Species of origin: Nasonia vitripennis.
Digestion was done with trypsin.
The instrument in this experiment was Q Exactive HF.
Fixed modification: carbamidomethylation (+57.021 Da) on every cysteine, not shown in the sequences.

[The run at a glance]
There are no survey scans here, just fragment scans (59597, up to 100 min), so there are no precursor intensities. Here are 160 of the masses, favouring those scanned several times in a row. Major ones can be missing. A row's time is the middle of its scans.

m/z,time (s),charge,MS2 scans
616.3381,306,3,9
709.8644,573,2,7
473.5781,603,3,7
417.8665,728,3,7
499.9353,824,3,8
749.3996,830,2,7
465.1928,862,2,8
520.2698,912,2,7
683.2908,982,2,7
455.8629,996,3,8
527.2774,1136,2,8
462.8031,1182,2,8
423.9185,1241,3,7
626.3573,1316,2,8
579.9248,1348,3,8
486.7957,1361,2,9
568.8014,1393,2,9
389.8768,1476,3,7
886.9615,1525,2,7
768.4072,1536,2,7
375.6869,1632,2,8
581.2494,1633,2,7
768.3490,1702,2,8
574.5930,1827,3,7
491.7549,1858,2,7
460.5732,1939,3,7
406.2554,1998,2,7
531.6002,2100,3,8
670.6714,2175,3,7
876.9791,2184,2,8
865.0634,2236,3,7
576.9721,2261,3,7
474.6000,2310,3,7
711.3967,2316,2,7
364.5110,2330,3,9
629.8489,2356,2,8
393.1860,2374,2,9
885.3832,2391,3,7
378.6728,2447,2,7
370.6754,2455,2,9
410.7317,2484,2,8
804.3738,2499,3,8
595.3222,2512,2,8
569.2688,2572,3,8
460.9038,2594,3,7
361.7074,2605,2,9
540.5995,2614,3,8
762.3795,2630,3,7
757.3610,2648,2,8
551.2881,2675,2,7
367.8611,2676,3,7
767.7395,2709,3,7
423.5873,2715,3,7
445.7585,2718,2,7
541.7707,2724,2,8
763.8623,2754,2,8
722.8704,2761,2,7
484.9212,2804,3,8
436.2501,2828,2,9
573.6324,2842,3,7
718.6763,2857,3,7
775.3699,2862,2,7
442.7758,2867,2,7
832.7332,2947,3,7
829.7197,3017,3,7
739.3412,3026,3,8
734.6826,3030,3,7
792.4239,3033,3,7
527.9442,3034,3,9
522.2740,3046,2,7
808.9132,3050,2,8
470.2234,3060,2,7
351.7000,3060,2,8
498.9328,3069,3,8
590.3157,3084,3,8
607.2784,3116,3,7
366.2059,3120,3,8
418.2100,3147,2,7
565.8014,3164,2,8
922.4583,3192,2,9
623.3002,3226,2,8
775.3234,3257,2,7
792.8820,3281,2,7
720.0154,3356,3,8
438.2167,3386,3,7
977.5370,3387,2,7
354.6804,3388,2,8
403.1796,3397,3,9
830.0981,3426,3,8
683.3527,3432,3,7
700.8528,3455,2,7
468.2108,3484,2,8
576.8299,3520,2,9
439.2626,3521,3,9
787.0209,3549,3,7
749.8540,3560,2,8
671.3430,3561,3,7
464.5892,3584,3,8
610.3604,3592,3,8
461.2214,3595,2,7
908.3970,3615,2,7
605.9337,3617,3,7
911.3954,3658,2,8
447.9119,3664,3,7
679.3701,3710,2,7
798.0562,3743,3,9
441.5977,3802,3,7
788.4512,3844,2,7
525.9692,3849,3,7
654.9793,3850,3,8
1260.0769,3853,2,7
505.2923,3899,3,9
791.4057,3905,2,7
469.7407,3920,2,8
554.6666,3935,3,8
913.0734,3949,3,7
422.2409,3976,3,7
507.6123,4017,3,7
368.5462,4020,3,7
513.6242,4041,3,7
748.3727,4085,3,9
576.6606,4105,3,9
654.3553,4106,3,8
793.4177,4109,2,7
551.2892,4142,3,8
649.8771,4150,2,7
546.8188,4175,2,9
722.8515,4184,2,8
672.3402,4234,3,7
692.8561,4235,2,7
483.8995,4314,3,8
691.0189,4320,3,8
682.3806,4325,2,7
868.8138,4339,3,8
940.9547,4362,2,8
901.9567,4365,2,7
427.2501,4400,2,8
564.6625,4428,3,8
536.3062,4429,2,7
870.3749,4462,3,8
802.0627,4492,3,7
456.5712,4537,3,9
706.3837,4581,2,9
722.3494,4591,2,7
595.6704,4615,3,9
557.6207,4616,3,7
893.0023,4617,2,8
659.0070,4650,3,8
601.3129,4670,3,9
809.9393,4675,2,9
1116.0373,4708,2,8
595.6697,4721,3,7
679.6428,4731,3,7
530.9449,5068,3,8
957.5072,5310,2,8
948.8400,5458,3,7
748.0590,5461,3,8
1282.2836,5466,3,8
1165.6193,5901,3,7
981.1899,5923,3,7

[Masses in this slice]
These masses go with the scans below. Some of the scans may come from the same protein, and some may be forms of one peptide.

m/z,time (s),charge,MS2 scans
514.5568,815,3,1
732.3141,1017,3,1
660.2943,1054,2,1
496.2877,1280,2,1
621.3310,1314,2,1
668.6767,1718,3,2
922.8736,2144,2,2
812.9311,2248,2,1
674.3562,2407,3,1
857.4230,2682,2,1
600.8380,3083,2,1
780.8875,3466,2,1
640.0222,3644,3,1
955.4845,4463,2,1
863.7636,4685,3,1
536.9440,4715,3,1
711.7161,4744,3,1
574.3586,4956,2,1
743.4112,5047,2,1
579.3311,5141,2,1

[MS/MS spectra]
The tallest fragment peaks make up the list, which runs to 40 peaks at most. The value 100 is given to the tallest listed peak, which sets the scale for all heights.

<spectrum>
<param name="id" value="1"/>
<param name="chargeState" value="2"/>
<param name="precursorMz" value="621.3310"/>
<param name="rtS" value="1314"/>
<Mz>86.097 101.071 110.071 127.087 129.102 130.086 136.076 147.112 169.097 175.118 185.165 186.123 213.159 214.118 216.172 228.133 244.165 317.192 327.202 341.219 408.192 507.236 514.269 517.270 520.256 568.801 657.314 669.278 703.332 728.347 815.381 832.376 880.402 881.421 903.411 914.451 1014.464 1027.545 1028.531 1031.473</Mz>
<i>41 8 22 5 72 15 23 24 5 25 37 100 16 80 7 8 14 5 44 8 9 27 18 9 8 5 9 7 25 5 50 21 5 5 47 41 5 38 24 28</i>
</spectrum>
Marked peaks:
147.112,y1 +K
520.256,y4 +NCV
657.314,y5 +H
728.347,y6 +A
815.381,y7 +S
408.192,y7 2+
914.451,y8 +V
1027.545,y9 +L
514.269,y9 2+
214.118,b2 +NV
327.202,b3 +L
129.102,y1-H2O
130.086,y1-NH3
186.123,a2
185.165,internal-VL-CO
213.159,internal-VL
86.097,immonium L/I
110.071,immonium H
Peptide candidates:
1. NVLVSAHNCVK picked at isotope +1, probability 0.99
Source protein: non-specific protein-tyrosine kinase (A0A7M7QG07)

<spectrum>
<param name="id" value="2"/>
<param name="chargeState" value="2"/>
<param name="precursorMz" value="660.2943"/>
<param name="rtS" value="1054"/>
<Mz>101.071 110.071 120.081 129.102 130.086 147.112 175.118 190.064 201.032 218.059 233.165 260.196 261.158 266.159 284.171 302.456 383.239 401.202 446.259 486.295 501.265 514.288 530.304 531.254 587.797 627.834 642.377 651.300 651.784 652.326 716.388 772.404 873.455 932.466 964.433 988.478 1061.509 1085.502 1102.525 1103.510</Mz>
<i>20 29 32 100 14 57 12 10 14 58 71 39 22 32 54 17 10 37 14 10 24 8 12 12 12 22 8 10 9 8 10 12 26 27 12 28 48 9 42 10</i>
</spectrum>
Marked peaks:
147.112,y1 +K
284.171,y2 +H
383.239,y3 +V
530.304,y4 +F
772.404,y6 +NQ
873.455,y7 +T
988.478,y8 +D
1102.525,y9 +N
218.059,b2 +GC
129.102,y1-H2O
130.086,y1-NH3
266.159,y2-H2O
1085.502,y9-NH3
190.064,a2
651.784,parent-NH3 2+
101.071,immonium Q
110.071,immonium H
120.081,immonium F
Peptide candidates:
1. GCNDTNQFVHK, probability 0.99
Source protein: COP9 signalosome complex subunit 6 (100122872, A0A7M7GBS3)

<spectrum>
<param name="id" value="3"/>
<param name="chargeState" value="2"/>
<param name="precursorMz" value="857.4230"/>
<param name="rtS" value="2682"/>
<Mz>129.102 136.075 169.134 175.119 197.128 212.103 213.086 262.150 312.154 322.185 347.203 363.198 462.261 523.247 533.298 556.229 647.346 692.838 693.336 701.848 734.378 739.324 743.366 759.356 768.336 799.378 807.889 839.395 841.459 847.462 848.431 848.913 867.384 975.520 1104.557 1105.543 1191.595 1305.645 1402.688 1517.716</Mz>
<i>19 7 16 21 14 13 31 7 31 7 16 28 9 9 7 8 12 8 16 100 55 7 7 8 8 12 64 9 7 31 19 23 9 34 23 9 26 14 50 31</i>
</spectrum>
Marked peaks:
175.119,y1 +R
262.150,y2 +S
363.198,y3 +T
462.261,y4 +V
533.298,y5 +A
647.346,y6 +N
734.378,y7 +S
847.462,y8 +I
975.520,y9 +Q
1104.557,y10 +E
1191.595,y11 +S
1305.645,y12 +N
1402.688,y13 +P
701.848,y13 2+
1517.716,y14 +D
759.356,y14 2+
807.889,y15 2+ +P
197.128,b2 +VP
312.154,b3 +D
523.247,b5 +PN
739.324,b7 +SE
867.384,b8 +Q
692.838,y13-H2O 2+
693.336,y13-NH3 2+
799.378,y15-NH3 2+
169.134,a2
848.913,parent-NH3 2+
212.103,internal-PN
213.086,internal-PD
Peptide candidates:
1. VPDPNSEQISNAVTSR, probability 0.99
Source protein: MYND-type domain-containing protein (100122719, A0A7M7G8F1)

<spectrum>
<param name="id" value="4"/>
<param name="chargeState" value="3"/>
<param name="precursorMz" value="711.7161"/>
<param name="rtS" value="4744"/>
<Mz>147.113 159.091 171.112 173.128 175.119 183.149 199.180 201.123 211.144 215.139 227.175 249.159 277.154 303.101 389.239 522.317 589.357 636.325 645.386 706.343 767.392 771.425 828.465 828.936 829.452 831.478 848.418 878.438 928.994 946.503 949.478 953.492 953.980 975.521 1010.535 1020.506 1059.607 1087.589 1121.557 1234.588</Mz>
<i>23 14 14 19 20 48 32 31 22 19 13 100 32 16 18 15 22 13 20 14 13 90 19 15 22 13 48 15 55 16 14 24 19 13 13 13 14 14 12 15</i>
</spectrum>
Marked peaks:
147.113,y1 +K
389.239,y3 +LE
589.357,y5 +TV
771.425,y13 2+
828.936,y14 2+ +D
928.994,y16 2+ +SL
1010.535,y17 2+ +Y
277.154,b2 +LY
249.159,a2
Peptide candidates:
1. LYSLDPEQKDELITVLEK, probability 0.90
Source protein: AP-3 complex subunit beta (A0A7M7LMC2)

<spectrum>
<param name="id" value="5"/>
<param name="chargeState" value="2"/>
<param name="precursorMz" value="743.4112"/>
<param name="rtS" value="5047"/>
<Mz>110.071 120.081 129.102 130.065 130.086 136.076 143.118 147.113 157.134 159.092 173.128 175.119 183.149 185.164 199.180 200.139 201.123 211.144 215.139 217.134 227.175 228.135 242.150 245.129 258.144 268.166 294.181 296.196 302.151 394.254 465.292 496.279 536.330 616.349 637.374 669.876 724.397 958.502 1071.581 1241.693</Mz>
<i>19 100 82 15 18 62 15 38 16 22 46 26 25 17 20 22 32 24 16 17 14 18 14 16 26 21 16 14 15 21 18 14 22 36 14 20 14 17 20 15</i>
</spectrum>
Marked peaks:
147.113,y1 +K
616.349,y5
958.502,y8 +DNL
1071.581,y9 +L
1241.693,y11 +GL
669.876,y12 2+ +P
245.129,b2 +FP
302.151,b3 +G
129.102,y1-H2O
130.086,y1-NH3
258.144,y2-NH3
217.134,a2
268.166,internal-PGL
496.279,internal-PGLLD
120.081,immonium F
Peptide candidates:
1. FPGLLDNLPMIQK, probability 0.99
Source protein: MYND-type domain-containing protein (100122719, A0A7M7G8F1)

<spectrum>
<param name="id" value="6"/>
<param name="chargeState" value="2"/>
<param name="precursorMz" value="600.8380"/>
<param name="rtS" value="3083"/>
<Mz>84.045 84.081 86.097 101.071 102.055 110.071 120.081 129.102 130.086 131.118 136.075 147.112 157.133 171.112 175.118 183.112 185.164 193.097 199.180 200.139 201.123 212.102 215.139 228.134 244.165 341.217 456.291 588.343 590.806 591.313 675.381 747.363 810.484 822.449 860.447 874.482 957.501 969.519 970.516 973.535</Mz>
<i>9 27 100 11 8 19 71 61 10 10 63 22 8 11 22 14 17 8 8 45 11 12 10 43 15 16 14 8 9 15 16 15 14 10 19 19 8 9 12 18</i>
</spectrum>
Marked peaks:
147.112,y1 +K
747.363,y7
860.447,y8 +L
973.535,y9 +L
228.134,b2 +NL
341.217,b3 +L
129.102,y1-H2O
130.086,y1-NH3
201.123,y2-NH3
200.139,a2
84.081,immonium K-NH3
86.097,immonium L/I
Peptide candidates:
1. NLLLNSVDNAK, probability 0.90
Source protein: KIF-binding protein (A0A7M7R0E5)

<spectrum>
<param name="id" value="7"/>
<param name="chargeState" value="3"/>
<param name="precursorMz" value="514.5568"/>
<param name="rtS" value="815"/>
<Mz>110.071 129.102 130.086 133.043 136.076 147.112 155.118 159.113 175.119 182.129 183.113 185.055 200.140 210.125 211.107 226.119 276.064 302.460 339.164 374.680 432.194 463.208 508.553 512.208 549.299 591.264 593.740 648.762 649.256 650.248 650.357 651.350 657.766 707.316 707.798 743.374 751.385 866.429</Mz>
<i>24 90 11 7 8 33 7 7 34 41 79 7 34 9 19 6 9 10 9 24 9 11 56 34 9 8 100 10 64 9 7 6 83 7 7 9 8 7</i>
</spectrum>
Marked peaks:
175.119,y1 +R
463.208,y3 +CQ
374.680,y5 2+ +RE
432.194,y6 2+ +D
512.208,y7 2+ +C
593.740,y8 2+ +Y
657.766,y9 2+ +Q
648.762,y9-H2O 2+
649.256,y9-NH3 2+
210.125,b2-H2O
211.107,b2-NH3
339.164,b3-NH3
200.140,a2
508.553,parent-H2O 3+
276.064,internal-CD
133.043,immonium C(cam)
136.076,immonium Y
Peptide candidates:
1. QVQYCDRECQR, probability 0.99
Source protein: MYND-type domain-containing protein (100122719, A0A7M7G8F1)

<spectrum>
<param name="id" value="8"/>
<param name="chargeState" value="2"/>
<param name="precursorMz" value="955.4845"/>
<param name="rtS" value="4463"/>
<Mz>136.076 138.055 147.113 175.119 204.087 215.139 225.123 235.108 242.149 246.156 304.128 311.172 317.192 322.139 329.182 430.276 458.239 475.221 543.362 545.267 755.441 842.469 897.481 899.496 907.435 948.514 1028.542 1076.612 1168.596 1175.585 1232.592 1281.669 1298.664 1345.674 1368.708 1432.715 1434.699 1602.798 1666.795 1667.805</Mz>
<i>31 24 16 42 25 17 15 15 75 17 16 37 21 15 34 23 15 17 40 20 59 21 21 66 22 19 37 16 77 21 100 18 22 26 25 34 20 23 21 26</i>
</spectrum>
Marked peaks: no assignments
Peptide candidates: no reliable match
Part of the spectrum fits: IQSFSIGM[Oxidation]EGSPDILAAR (2+), giving y1 175.119, b2 242.149, y2 246.156, y3 317.192, b3 329.182, y4 430.276, y5 543.362, y7 755.441, y8 842.469, y9 899.496, y10 1028.542, y12 1232.592, y13 1345.674, y14 1432.715

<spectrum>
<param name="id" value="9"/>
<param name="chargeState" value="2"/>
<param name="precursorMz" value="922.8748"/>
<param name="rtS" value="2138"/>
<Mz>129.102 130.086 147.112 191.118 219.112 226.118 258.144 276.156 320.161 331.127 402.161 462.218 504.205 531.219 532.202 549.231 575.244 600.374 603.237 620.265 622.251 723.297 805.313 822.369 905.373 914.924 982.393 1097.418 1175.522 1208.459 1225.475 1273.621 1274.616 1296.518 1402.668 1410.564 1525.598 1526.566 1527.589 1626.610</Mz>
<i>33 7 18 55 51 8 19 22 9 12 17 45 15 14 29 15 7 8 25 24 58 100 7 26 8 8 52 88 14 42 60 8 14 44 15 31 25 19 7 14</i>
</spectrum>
Marked peaks:
147.112,y1 +K
276.156,y2 +E
462.218,y4 +GE
622.251,y5 +C
723.297,y6 +T
822.369,y7 +V
982.393,y8 +C
1097.418,y9 +D
1225.475,y10 +Q
1296.518,y11 +A
1410.564,y12 +N
1525.598,y13 +D
1626.610,y14 +T
219.112,b2 +AF
320.161,b3 +T
549.231,b5 +DN
620.265,b6 +A
129.102,y1-H2O
130.086,y1-NH3
258.144,y2-H2O
1208.459,y10-NH3
805.313,y14-NH3 2+
531.219,b5-H2O
532.202,b5-NH3
603.237,b6-NH3
191.118,a2
331.127,internal-TDN
402.161,internal-TDNA
Peptide candidates:
1. AFTDNAQDCVTCGEEK, probability 0.99
Source protein: MYND-type domain-containing protein (100122719, A0A7M7G8F1)

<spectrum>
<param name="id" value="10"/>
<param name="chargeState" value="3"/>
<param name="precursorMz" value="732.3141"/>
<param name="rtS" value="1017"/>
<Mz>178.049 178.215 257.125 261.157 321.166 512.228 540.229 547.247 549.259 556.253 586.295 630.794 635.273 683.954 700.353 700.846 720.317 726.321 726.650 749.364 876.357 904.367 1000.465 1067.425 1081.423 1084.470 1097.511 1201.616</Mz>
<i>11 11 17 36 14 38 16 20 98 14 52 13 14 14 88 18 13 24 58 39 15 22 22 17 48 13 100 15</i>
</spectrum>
Marked peaks: no assignments
Peptide candidates: no confident match

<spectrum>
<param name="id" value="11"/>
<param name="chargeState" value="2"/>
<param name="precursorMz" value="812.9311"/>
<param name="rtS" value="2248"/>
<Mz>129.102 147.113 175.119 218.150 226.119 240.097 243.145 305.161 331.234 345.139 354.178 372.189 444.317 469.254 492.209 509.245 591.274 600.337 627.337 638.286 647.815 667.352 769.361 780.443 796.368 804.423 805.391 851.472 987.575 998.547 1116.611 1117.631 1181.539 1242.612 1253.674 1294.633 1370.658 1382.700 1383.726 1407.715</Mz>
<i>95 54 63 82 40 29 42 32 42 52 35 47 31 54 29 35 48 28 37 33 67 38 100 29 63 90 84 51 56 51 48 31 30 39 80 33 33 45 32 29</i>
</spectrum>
Marked peaks:
147.113,y1 +K
218.150,y2 +A
331.234,y3 +L
444.317,y4 +L
987.575,y9
638.286,b5
1181.539,b10
591.274,b10 2+
1294.633,b11 +L
647.815,b11 2+
1407.715,b12 +L
129.102,y1-H2O
804.423,parent-NH3 2+
Peptide candidates:
1. SDEKRSDVIELLAK + a sodium ion in place of a proton (+21.982 Da) (site open), probability 0.40
2. something else, probability 0.60
Source protein: MYND-type domain-containing protein (100122719, A0A7M7G8F1), if the peptide is right

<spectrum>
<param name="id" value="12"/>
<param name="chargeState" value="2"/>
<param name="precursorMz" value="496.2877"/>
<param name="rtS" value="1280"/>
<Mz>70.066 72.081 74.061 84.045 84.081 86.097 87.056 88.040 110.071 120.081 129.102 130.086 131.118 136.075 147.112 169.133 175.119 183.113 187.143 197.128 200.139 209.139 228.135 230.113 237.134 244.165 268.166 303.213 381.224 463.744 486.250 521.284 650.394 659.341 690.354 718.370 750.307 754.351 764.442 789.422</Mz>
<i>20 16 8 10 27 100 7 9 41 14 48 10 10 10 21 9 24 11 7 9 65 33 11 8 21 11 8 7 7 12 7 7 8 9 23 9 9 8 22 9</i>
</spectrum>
Marked peaks:
147.112,y1 +K
244.165,y2 +P
381.224,y3 +H
650.394,y6 +GIV
764.442,y7 +N
228.135,b2 +NI
129.102,y1-H2O
130.086,y1-NH3
87.056,a1
200.139,a2
209.139,internal-VH-CO
237.134,internal-VH
70.066,immonium P
72.081,immonium V
84.081,immonium K-NH3
86.097,immonium L/I
110.071,immonium H
Peptide candidates:
1. NINGIVHPK, probability 0.99
Source protein: Pentatricopeptide repeat-containing protein 2, mitochondrial (100121091, A0A7M7LJG7)

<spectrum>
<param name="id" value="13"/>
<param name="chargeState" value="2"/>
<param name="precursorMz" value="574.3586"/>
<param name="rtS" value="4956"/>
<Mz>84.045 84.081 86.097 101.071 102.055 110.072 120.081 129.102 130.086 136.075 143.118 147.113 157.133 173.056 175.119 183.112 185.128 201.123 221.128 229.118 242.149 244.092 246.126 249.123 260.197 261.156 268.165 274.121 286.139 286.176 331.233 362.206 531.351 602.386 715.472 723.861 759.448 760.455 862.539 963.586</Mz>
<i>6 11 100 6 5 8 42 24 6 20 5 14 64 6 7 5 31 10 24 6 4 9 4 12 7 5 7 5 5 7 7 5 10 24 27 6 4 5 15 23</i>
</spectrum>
Marked peaks:
147.113,y1 +K
260.197,y2 +L
331.233,y3 +A
531.351,y5 +SL
602.386,y6 +A
715.472,y7 +L
862.539,y8 +F
963.586,y9 +T
185.128,b2 +AI
286.176,b3 +T
129.102,y1-H2O
130.086,y1-NH3
268.165,b3-H2O
157.133,a2
183.112,internal-SL-H2O
201.123,internal-SL
221.128,internal-TF-CO
249.123,internal-TF
362.206,internal-ITF
84.081,immonium K-NH3
86.097,immonium L/I
120.081,immonium F
Peptide candidates:
1. AITFLASLALK, probability 0.99
Source protein: Pentatricopeptide repeat-containing protein 2, mitochondrial (100121091, A0A7M7LJG7)

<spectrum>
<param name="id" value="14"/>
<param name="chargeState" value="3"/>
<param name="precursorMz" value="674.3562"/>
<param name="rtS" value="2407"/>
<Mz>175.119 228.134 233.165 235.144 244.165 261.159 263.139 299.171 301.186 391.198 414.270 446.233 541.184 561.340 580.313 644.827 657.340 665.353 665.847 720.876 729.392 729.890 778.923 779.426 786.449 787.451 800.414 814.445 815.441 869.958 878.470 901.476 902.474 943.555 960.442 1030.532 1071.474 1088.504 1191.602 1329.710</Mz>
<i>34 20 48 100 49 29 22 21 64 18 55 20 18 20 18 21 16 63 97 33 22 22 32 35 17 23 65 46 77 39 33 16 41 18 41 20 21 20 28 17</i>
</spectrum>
Marked peaks:
175.119,y1 +R
815.441,y7
1329.710,y12
665.353,y12 2+
729.392,y13 2+ +Q
778.923,y14 2+ +V
814.445,y15 2+ +A
878.470,y16 2+ +Q
263.139,b2 +YV
391.198,b3 +Q
720.876,y13-NH3 2+
869.958,y16-NH3 2+
235.144,a2
299.171,internal-VQA
729.890,y13 2+ 13C
779.426,y14 2+ 13C
Peptide candidates:
1. YVQAVQSGELKGNQEVLR picked at isotope +3, probability 0.90
Source protein: COP9 signalosome complex subunit 6 (100122872, A0A7M7GBS3)

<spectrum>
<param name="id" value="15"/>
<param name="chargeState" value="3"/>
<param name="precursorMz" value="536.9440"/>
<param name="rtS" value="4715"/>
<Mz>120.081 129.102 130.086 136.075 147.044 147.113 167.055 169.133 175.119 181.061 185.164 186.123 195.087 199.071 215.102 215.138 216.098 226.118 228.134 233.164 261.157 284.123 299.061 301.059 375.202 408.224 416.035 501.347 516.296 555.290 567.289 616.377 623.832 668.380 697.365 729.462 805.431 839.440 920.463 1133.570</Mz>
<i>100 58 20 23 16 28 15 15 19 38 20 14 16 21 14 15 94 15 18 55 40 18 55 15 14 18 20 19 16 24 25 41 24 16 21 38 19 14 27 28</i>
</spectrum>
Marked peaks:
147.113,y1 +K
261.157,y2 +N
408.224,y3 +F
555.290,y4 +F
668.380,y5 +L
805.431,y6 +H
920.463,y7 +D
1133.570,y9 +NV
567.289,y9 2+
623.832,y10 2+ +L
697.365,y11 2+ +F
216.098,b2 +SQ
129.102,y1-H2O
130.086,y1-NH3
199.071,b2-NH3
215.102,internal-VD
228.134,internal-LN
375.202,internal-FLN
120.081,immonium F
Peptide candidates:
1. SQFLNVDHLFFNK, probability 0.99
Source protein: Pentatricopeptide repeat-containing protein 2, mitochondrial (100121091, A0A7M7LJG7)

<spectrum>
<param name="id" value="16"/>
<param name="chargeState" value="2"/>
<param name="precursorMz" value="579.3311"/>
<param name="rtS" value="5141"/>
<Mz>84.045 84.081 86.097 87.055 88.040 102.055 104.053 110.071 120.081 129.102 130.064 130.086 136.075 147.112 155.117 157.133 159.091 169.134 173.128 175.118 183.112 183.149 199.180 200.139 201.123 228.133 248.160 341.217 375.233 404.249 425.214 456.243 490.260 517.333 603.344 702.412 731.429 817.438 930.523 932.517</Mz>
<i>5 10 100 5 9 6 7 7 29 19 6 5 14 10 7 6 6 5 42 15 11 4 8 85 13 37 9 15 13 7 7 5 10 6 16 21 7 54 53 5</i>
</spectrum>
Marked peaks:
175.118,y1 +R
375.233,y3 +SI
490.260,y4 +D
603.344,y5 +I
702.412,y6 +V
817.438,y7 +D
930.523,y8 +L
228.133,b2 +NL
341.217,b3 +L
456.243,b4 +D
87.055,a1
200.139,a2
173.128,internal-SI-CO
183.112,internal-SI-H2O
201.123,internal-SI
86.097,immonium L/I
88.040,immonium D
Peptide candidates:
1. NLLDVIDSIR, probability 0.99
Source protein: non-specific protein-tyrosine kinase (A0A7M7QG07)

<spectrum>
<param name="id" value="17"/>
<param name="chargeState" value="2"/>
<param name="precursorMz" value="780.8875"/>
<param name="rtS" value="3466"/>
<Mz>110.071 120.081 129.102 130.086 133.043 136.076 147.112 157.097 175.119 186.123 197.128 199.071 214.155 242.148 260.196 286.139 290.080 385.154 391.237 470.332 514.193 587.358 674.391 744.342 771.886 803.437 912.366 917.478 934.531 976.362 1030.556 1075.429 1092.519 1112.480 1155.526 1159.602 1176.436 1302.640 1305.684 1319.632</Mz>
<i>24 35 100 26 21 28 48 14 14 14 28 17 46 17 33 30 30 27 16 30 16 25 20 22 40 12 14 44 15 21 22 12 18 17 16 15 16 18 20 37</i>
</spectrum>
Marked peaks:
147.112,y1 +K
260.196,y2 +L
391.237,y3 +M
587.358,y5 +PV
674.391,y6 +S
803.437,y7 +E
917.478,y8 +N
1030.556,y9 +I
1159.602,y10 +E
1319.632,y11 +C
242.148,b2 +QI
129.102,y1-H2O
130.086,y1-NH3
385.154,b3-NH3
514.193,b4-NH3
214.155,a2
771.886,parent-H2O 2+
197.128,internal-PV
290.080,internal-CE
133.043,immonium C(cam)
Peptide candidates:
1. QICEINESPVMLK, probability 0.90
Source protein: COP9 signalosome complex subunit 6 (100122872, A0A7M7GBS3)

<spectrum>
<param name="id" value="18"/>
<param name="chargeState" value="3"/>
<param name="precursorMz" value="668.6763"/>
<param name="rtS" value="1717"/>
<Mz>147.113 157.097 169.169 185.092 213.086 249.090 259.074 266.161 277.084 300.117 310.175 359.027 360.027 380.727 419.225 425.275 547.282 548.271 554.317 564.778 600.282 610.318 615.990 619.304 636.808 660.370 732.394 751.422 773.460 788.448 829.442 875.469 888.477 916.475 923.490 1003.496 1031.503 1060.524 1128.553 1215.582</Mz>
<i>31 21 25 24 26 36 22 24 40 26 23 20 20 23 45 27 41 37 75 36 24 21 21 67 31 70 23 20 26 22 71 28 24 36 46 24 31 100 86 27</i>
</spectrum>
Marked peaks: no assignments
Peptide candidates: unidentified
Part of the spectrum fits: M[Oxidation]EGDDIIQSGQK (2+), giving y1 147.113, b2 277.084, y4 419.225, y5 547.282, y6 660.370, y8 888.477, y10 1060.524

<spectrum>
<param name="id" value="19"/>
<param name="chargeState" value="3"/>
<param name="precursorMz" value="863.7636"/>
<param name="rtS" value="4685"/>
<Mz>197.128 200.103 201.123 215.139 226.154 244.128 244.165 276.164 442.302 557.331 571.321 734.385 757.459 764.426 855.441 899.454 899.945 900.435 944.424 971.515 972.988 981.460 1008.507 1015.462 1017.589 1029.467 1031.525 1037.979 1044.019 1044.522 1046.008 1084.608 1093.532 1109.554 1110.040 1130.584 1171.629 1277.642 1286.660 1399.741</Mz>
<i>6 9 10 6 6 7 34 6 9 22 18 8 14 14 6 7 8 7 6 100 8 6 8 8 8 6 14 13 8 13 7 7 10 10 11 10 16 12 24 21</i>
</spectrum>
Marked peaks:
244.165,y2 +PK
899.454,y16 2+
972.988,y17 2+ +F
1008.507,y18 2+ +A
1044.019,y19 2+ +A
1109.554,y20 2+ +M
244.128,b3 +TAA
226.154,y2-H2O
1044.522,y19 2+ 13C
Peptide candidates:
1. TAAQMAAFVGNHNCVATINNFIPK, probability 0.90
Source protein: MYND-type domain-containing protein (100122719, A0A7M7G8F1)
Probably co-isolated: SIKLDSIPSIEAALDR (2+), giving b2 201.123, b4 442.302, b5 557.331, y9 971.515, y11 1171.629, y12 1286.660, y13 1399.741

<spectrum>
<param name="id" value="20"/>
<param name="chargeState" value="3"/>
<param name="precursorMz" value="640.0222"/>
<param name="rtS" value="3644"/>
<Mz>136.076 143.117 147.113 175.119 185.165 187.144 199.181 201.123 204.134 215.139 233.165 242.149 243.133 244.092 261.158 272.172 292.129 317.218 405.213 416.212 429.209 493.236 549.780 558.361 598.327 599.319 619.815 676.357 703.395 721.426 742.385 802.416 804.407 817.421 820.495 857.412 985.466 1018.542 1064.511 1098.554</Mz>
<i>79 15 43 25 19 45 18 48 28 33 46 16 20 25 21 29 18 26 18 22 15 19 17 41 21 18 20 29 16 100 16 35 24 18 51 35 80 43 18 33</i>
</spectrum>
Marked peaks:
147.113,y1 +K
204.134,y2 +G
317.218,y3 +I
558.361,y6 +GAL
721.426,y7 +Y
820.495,y8 +V
598.327,b5
742.385,b7 +GS
857.412,b8 +D
429.209,b8 2+
985.466,b9 +Q
493.236,b9 2+
1098.554,b10 +L
549.780,b10 2+
599.319,b11 2+ +V
242.149,internal-QL
244.092,internal-DQ
292.129,internal-YGA
405.213,internal-YGAL
136.076,immonium Y
Peptide candidates:
1. LRAQEGSDQLVYGALIGK, probability 0.90
Source protein: COP9 signalosome complex subunit 6 (100122872, A0A7M7GBS3)

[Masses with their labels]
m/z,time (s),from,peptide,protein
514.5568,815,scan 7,QVQYCDRECQR,MYND-type domain-containing protein (A0A7M7G8F1)
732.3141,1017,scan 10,not assigned,-
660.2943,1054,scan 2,GCNDTNQFVHK,COP9 signalosome complex subunit 6 (A0A7M7GBS3)
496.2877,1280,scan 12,NINGIVHPK,"Pentatricopeptide repeat-containing protein 2, mitochondrial (A0A7M7LJG7)"
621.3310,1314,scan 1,NVLVSAHNCVK picked at isotope +1,non-specific protein-tyrosine kinase (A0A7M7QG07)
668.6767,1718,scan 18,not assigned,-
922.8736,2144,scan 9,AFTDNAQDCVTCGEEK,MYND-type domain-containing protein (A0A7M7G8F1)
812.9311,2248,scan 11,"SDEKRSDVIELLAK and a sodium ion in place of a proton (+21.982 Da), position not fixed by the fragments (only a guess)","MYND-type domain-containing protein (A0A7M7G8F1), if the peptide is right"
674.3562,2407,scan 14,YVQAVQSGELKGNQEVLR picked at isotope +3,COP9 signalosome complex subunit 6 (A0A7M7GBS3)
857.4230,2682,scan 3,VPDPNSEQISNAVTSR,MYND-type domain-containing protein (A0A7M7G8F1)
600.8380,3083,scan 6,NLLLNSVDNAK,KIF-binding protein (A0A7M7R0E5)
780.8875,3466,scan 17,QICEINESPVMLK,COP9 signalosome complex subunit 6 (A0A7M7GBS3)
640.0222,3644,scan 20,LRAQEGSDQLVYGALIGK,COP9 signalosome complex subunit 6 (A0A7M7GBS3)
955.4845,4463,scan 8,not assigned,-
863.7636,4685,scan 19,TAAQMAAFVGNHNCVATINNFIPK,MYND-type domain-containing protein (A0A7M7G8F1)
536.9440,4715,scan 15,SQFLNVDHLFFNK,"Pentatricopeptide repeat-containing protein 2, mitochondrial (A0A7M7LJG7)"
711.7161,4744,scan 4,LYSLDPEQKDELITVLEK,AP-3 complex subunit beta (A0A7M7LMC2)
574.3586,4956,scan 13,AITFLASLALK,"Pentatricopeptide repeat-containing protein 2, mitochondrial (A0A7M7LJG7)"
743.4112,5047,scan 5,FPGLLDNLPMIQK,MYND-type domain-containing protein (A0A7M7G8F1)
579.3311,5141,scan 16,NLLDVIDSIR,non-specific protein-tyrosine kinase (A0A7M7QG07)

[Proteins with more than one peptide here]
- Scans 1 and 16: 2 peptides of non-specific protein-tyrosine kinase (A0A7M7QG07). These scans cover residues 648-658 and 1487-1496 of its 1672 residues.
- Scans 2, 14, 17 and 20: 4 peptides of COP9 signalosome complex subunit 6 (100122872, A0A7M7GBS3). These scans cover residues 91-108, 174-186, 275-292 and 332-342 of its 361 residues.
- Scans 3, 5, 7, 9 and 19: 5 peptides of MYND-type domain-containing protein (100122719, A0A7M7G8F1). These scans cover residues 113-136, 183-195, 331-346, 356-366 and 389-404 of its 411 residues. Scan 11 may belong here too.
- Scans 12, 13 and 15: 3 peptides of Pentatricopeptide repeat-containing protein 2, mitochondrial (100121091, A0A7M7LJG7). These scans cover residues 52-64, 182-190 and 230-240 of its 398 residues.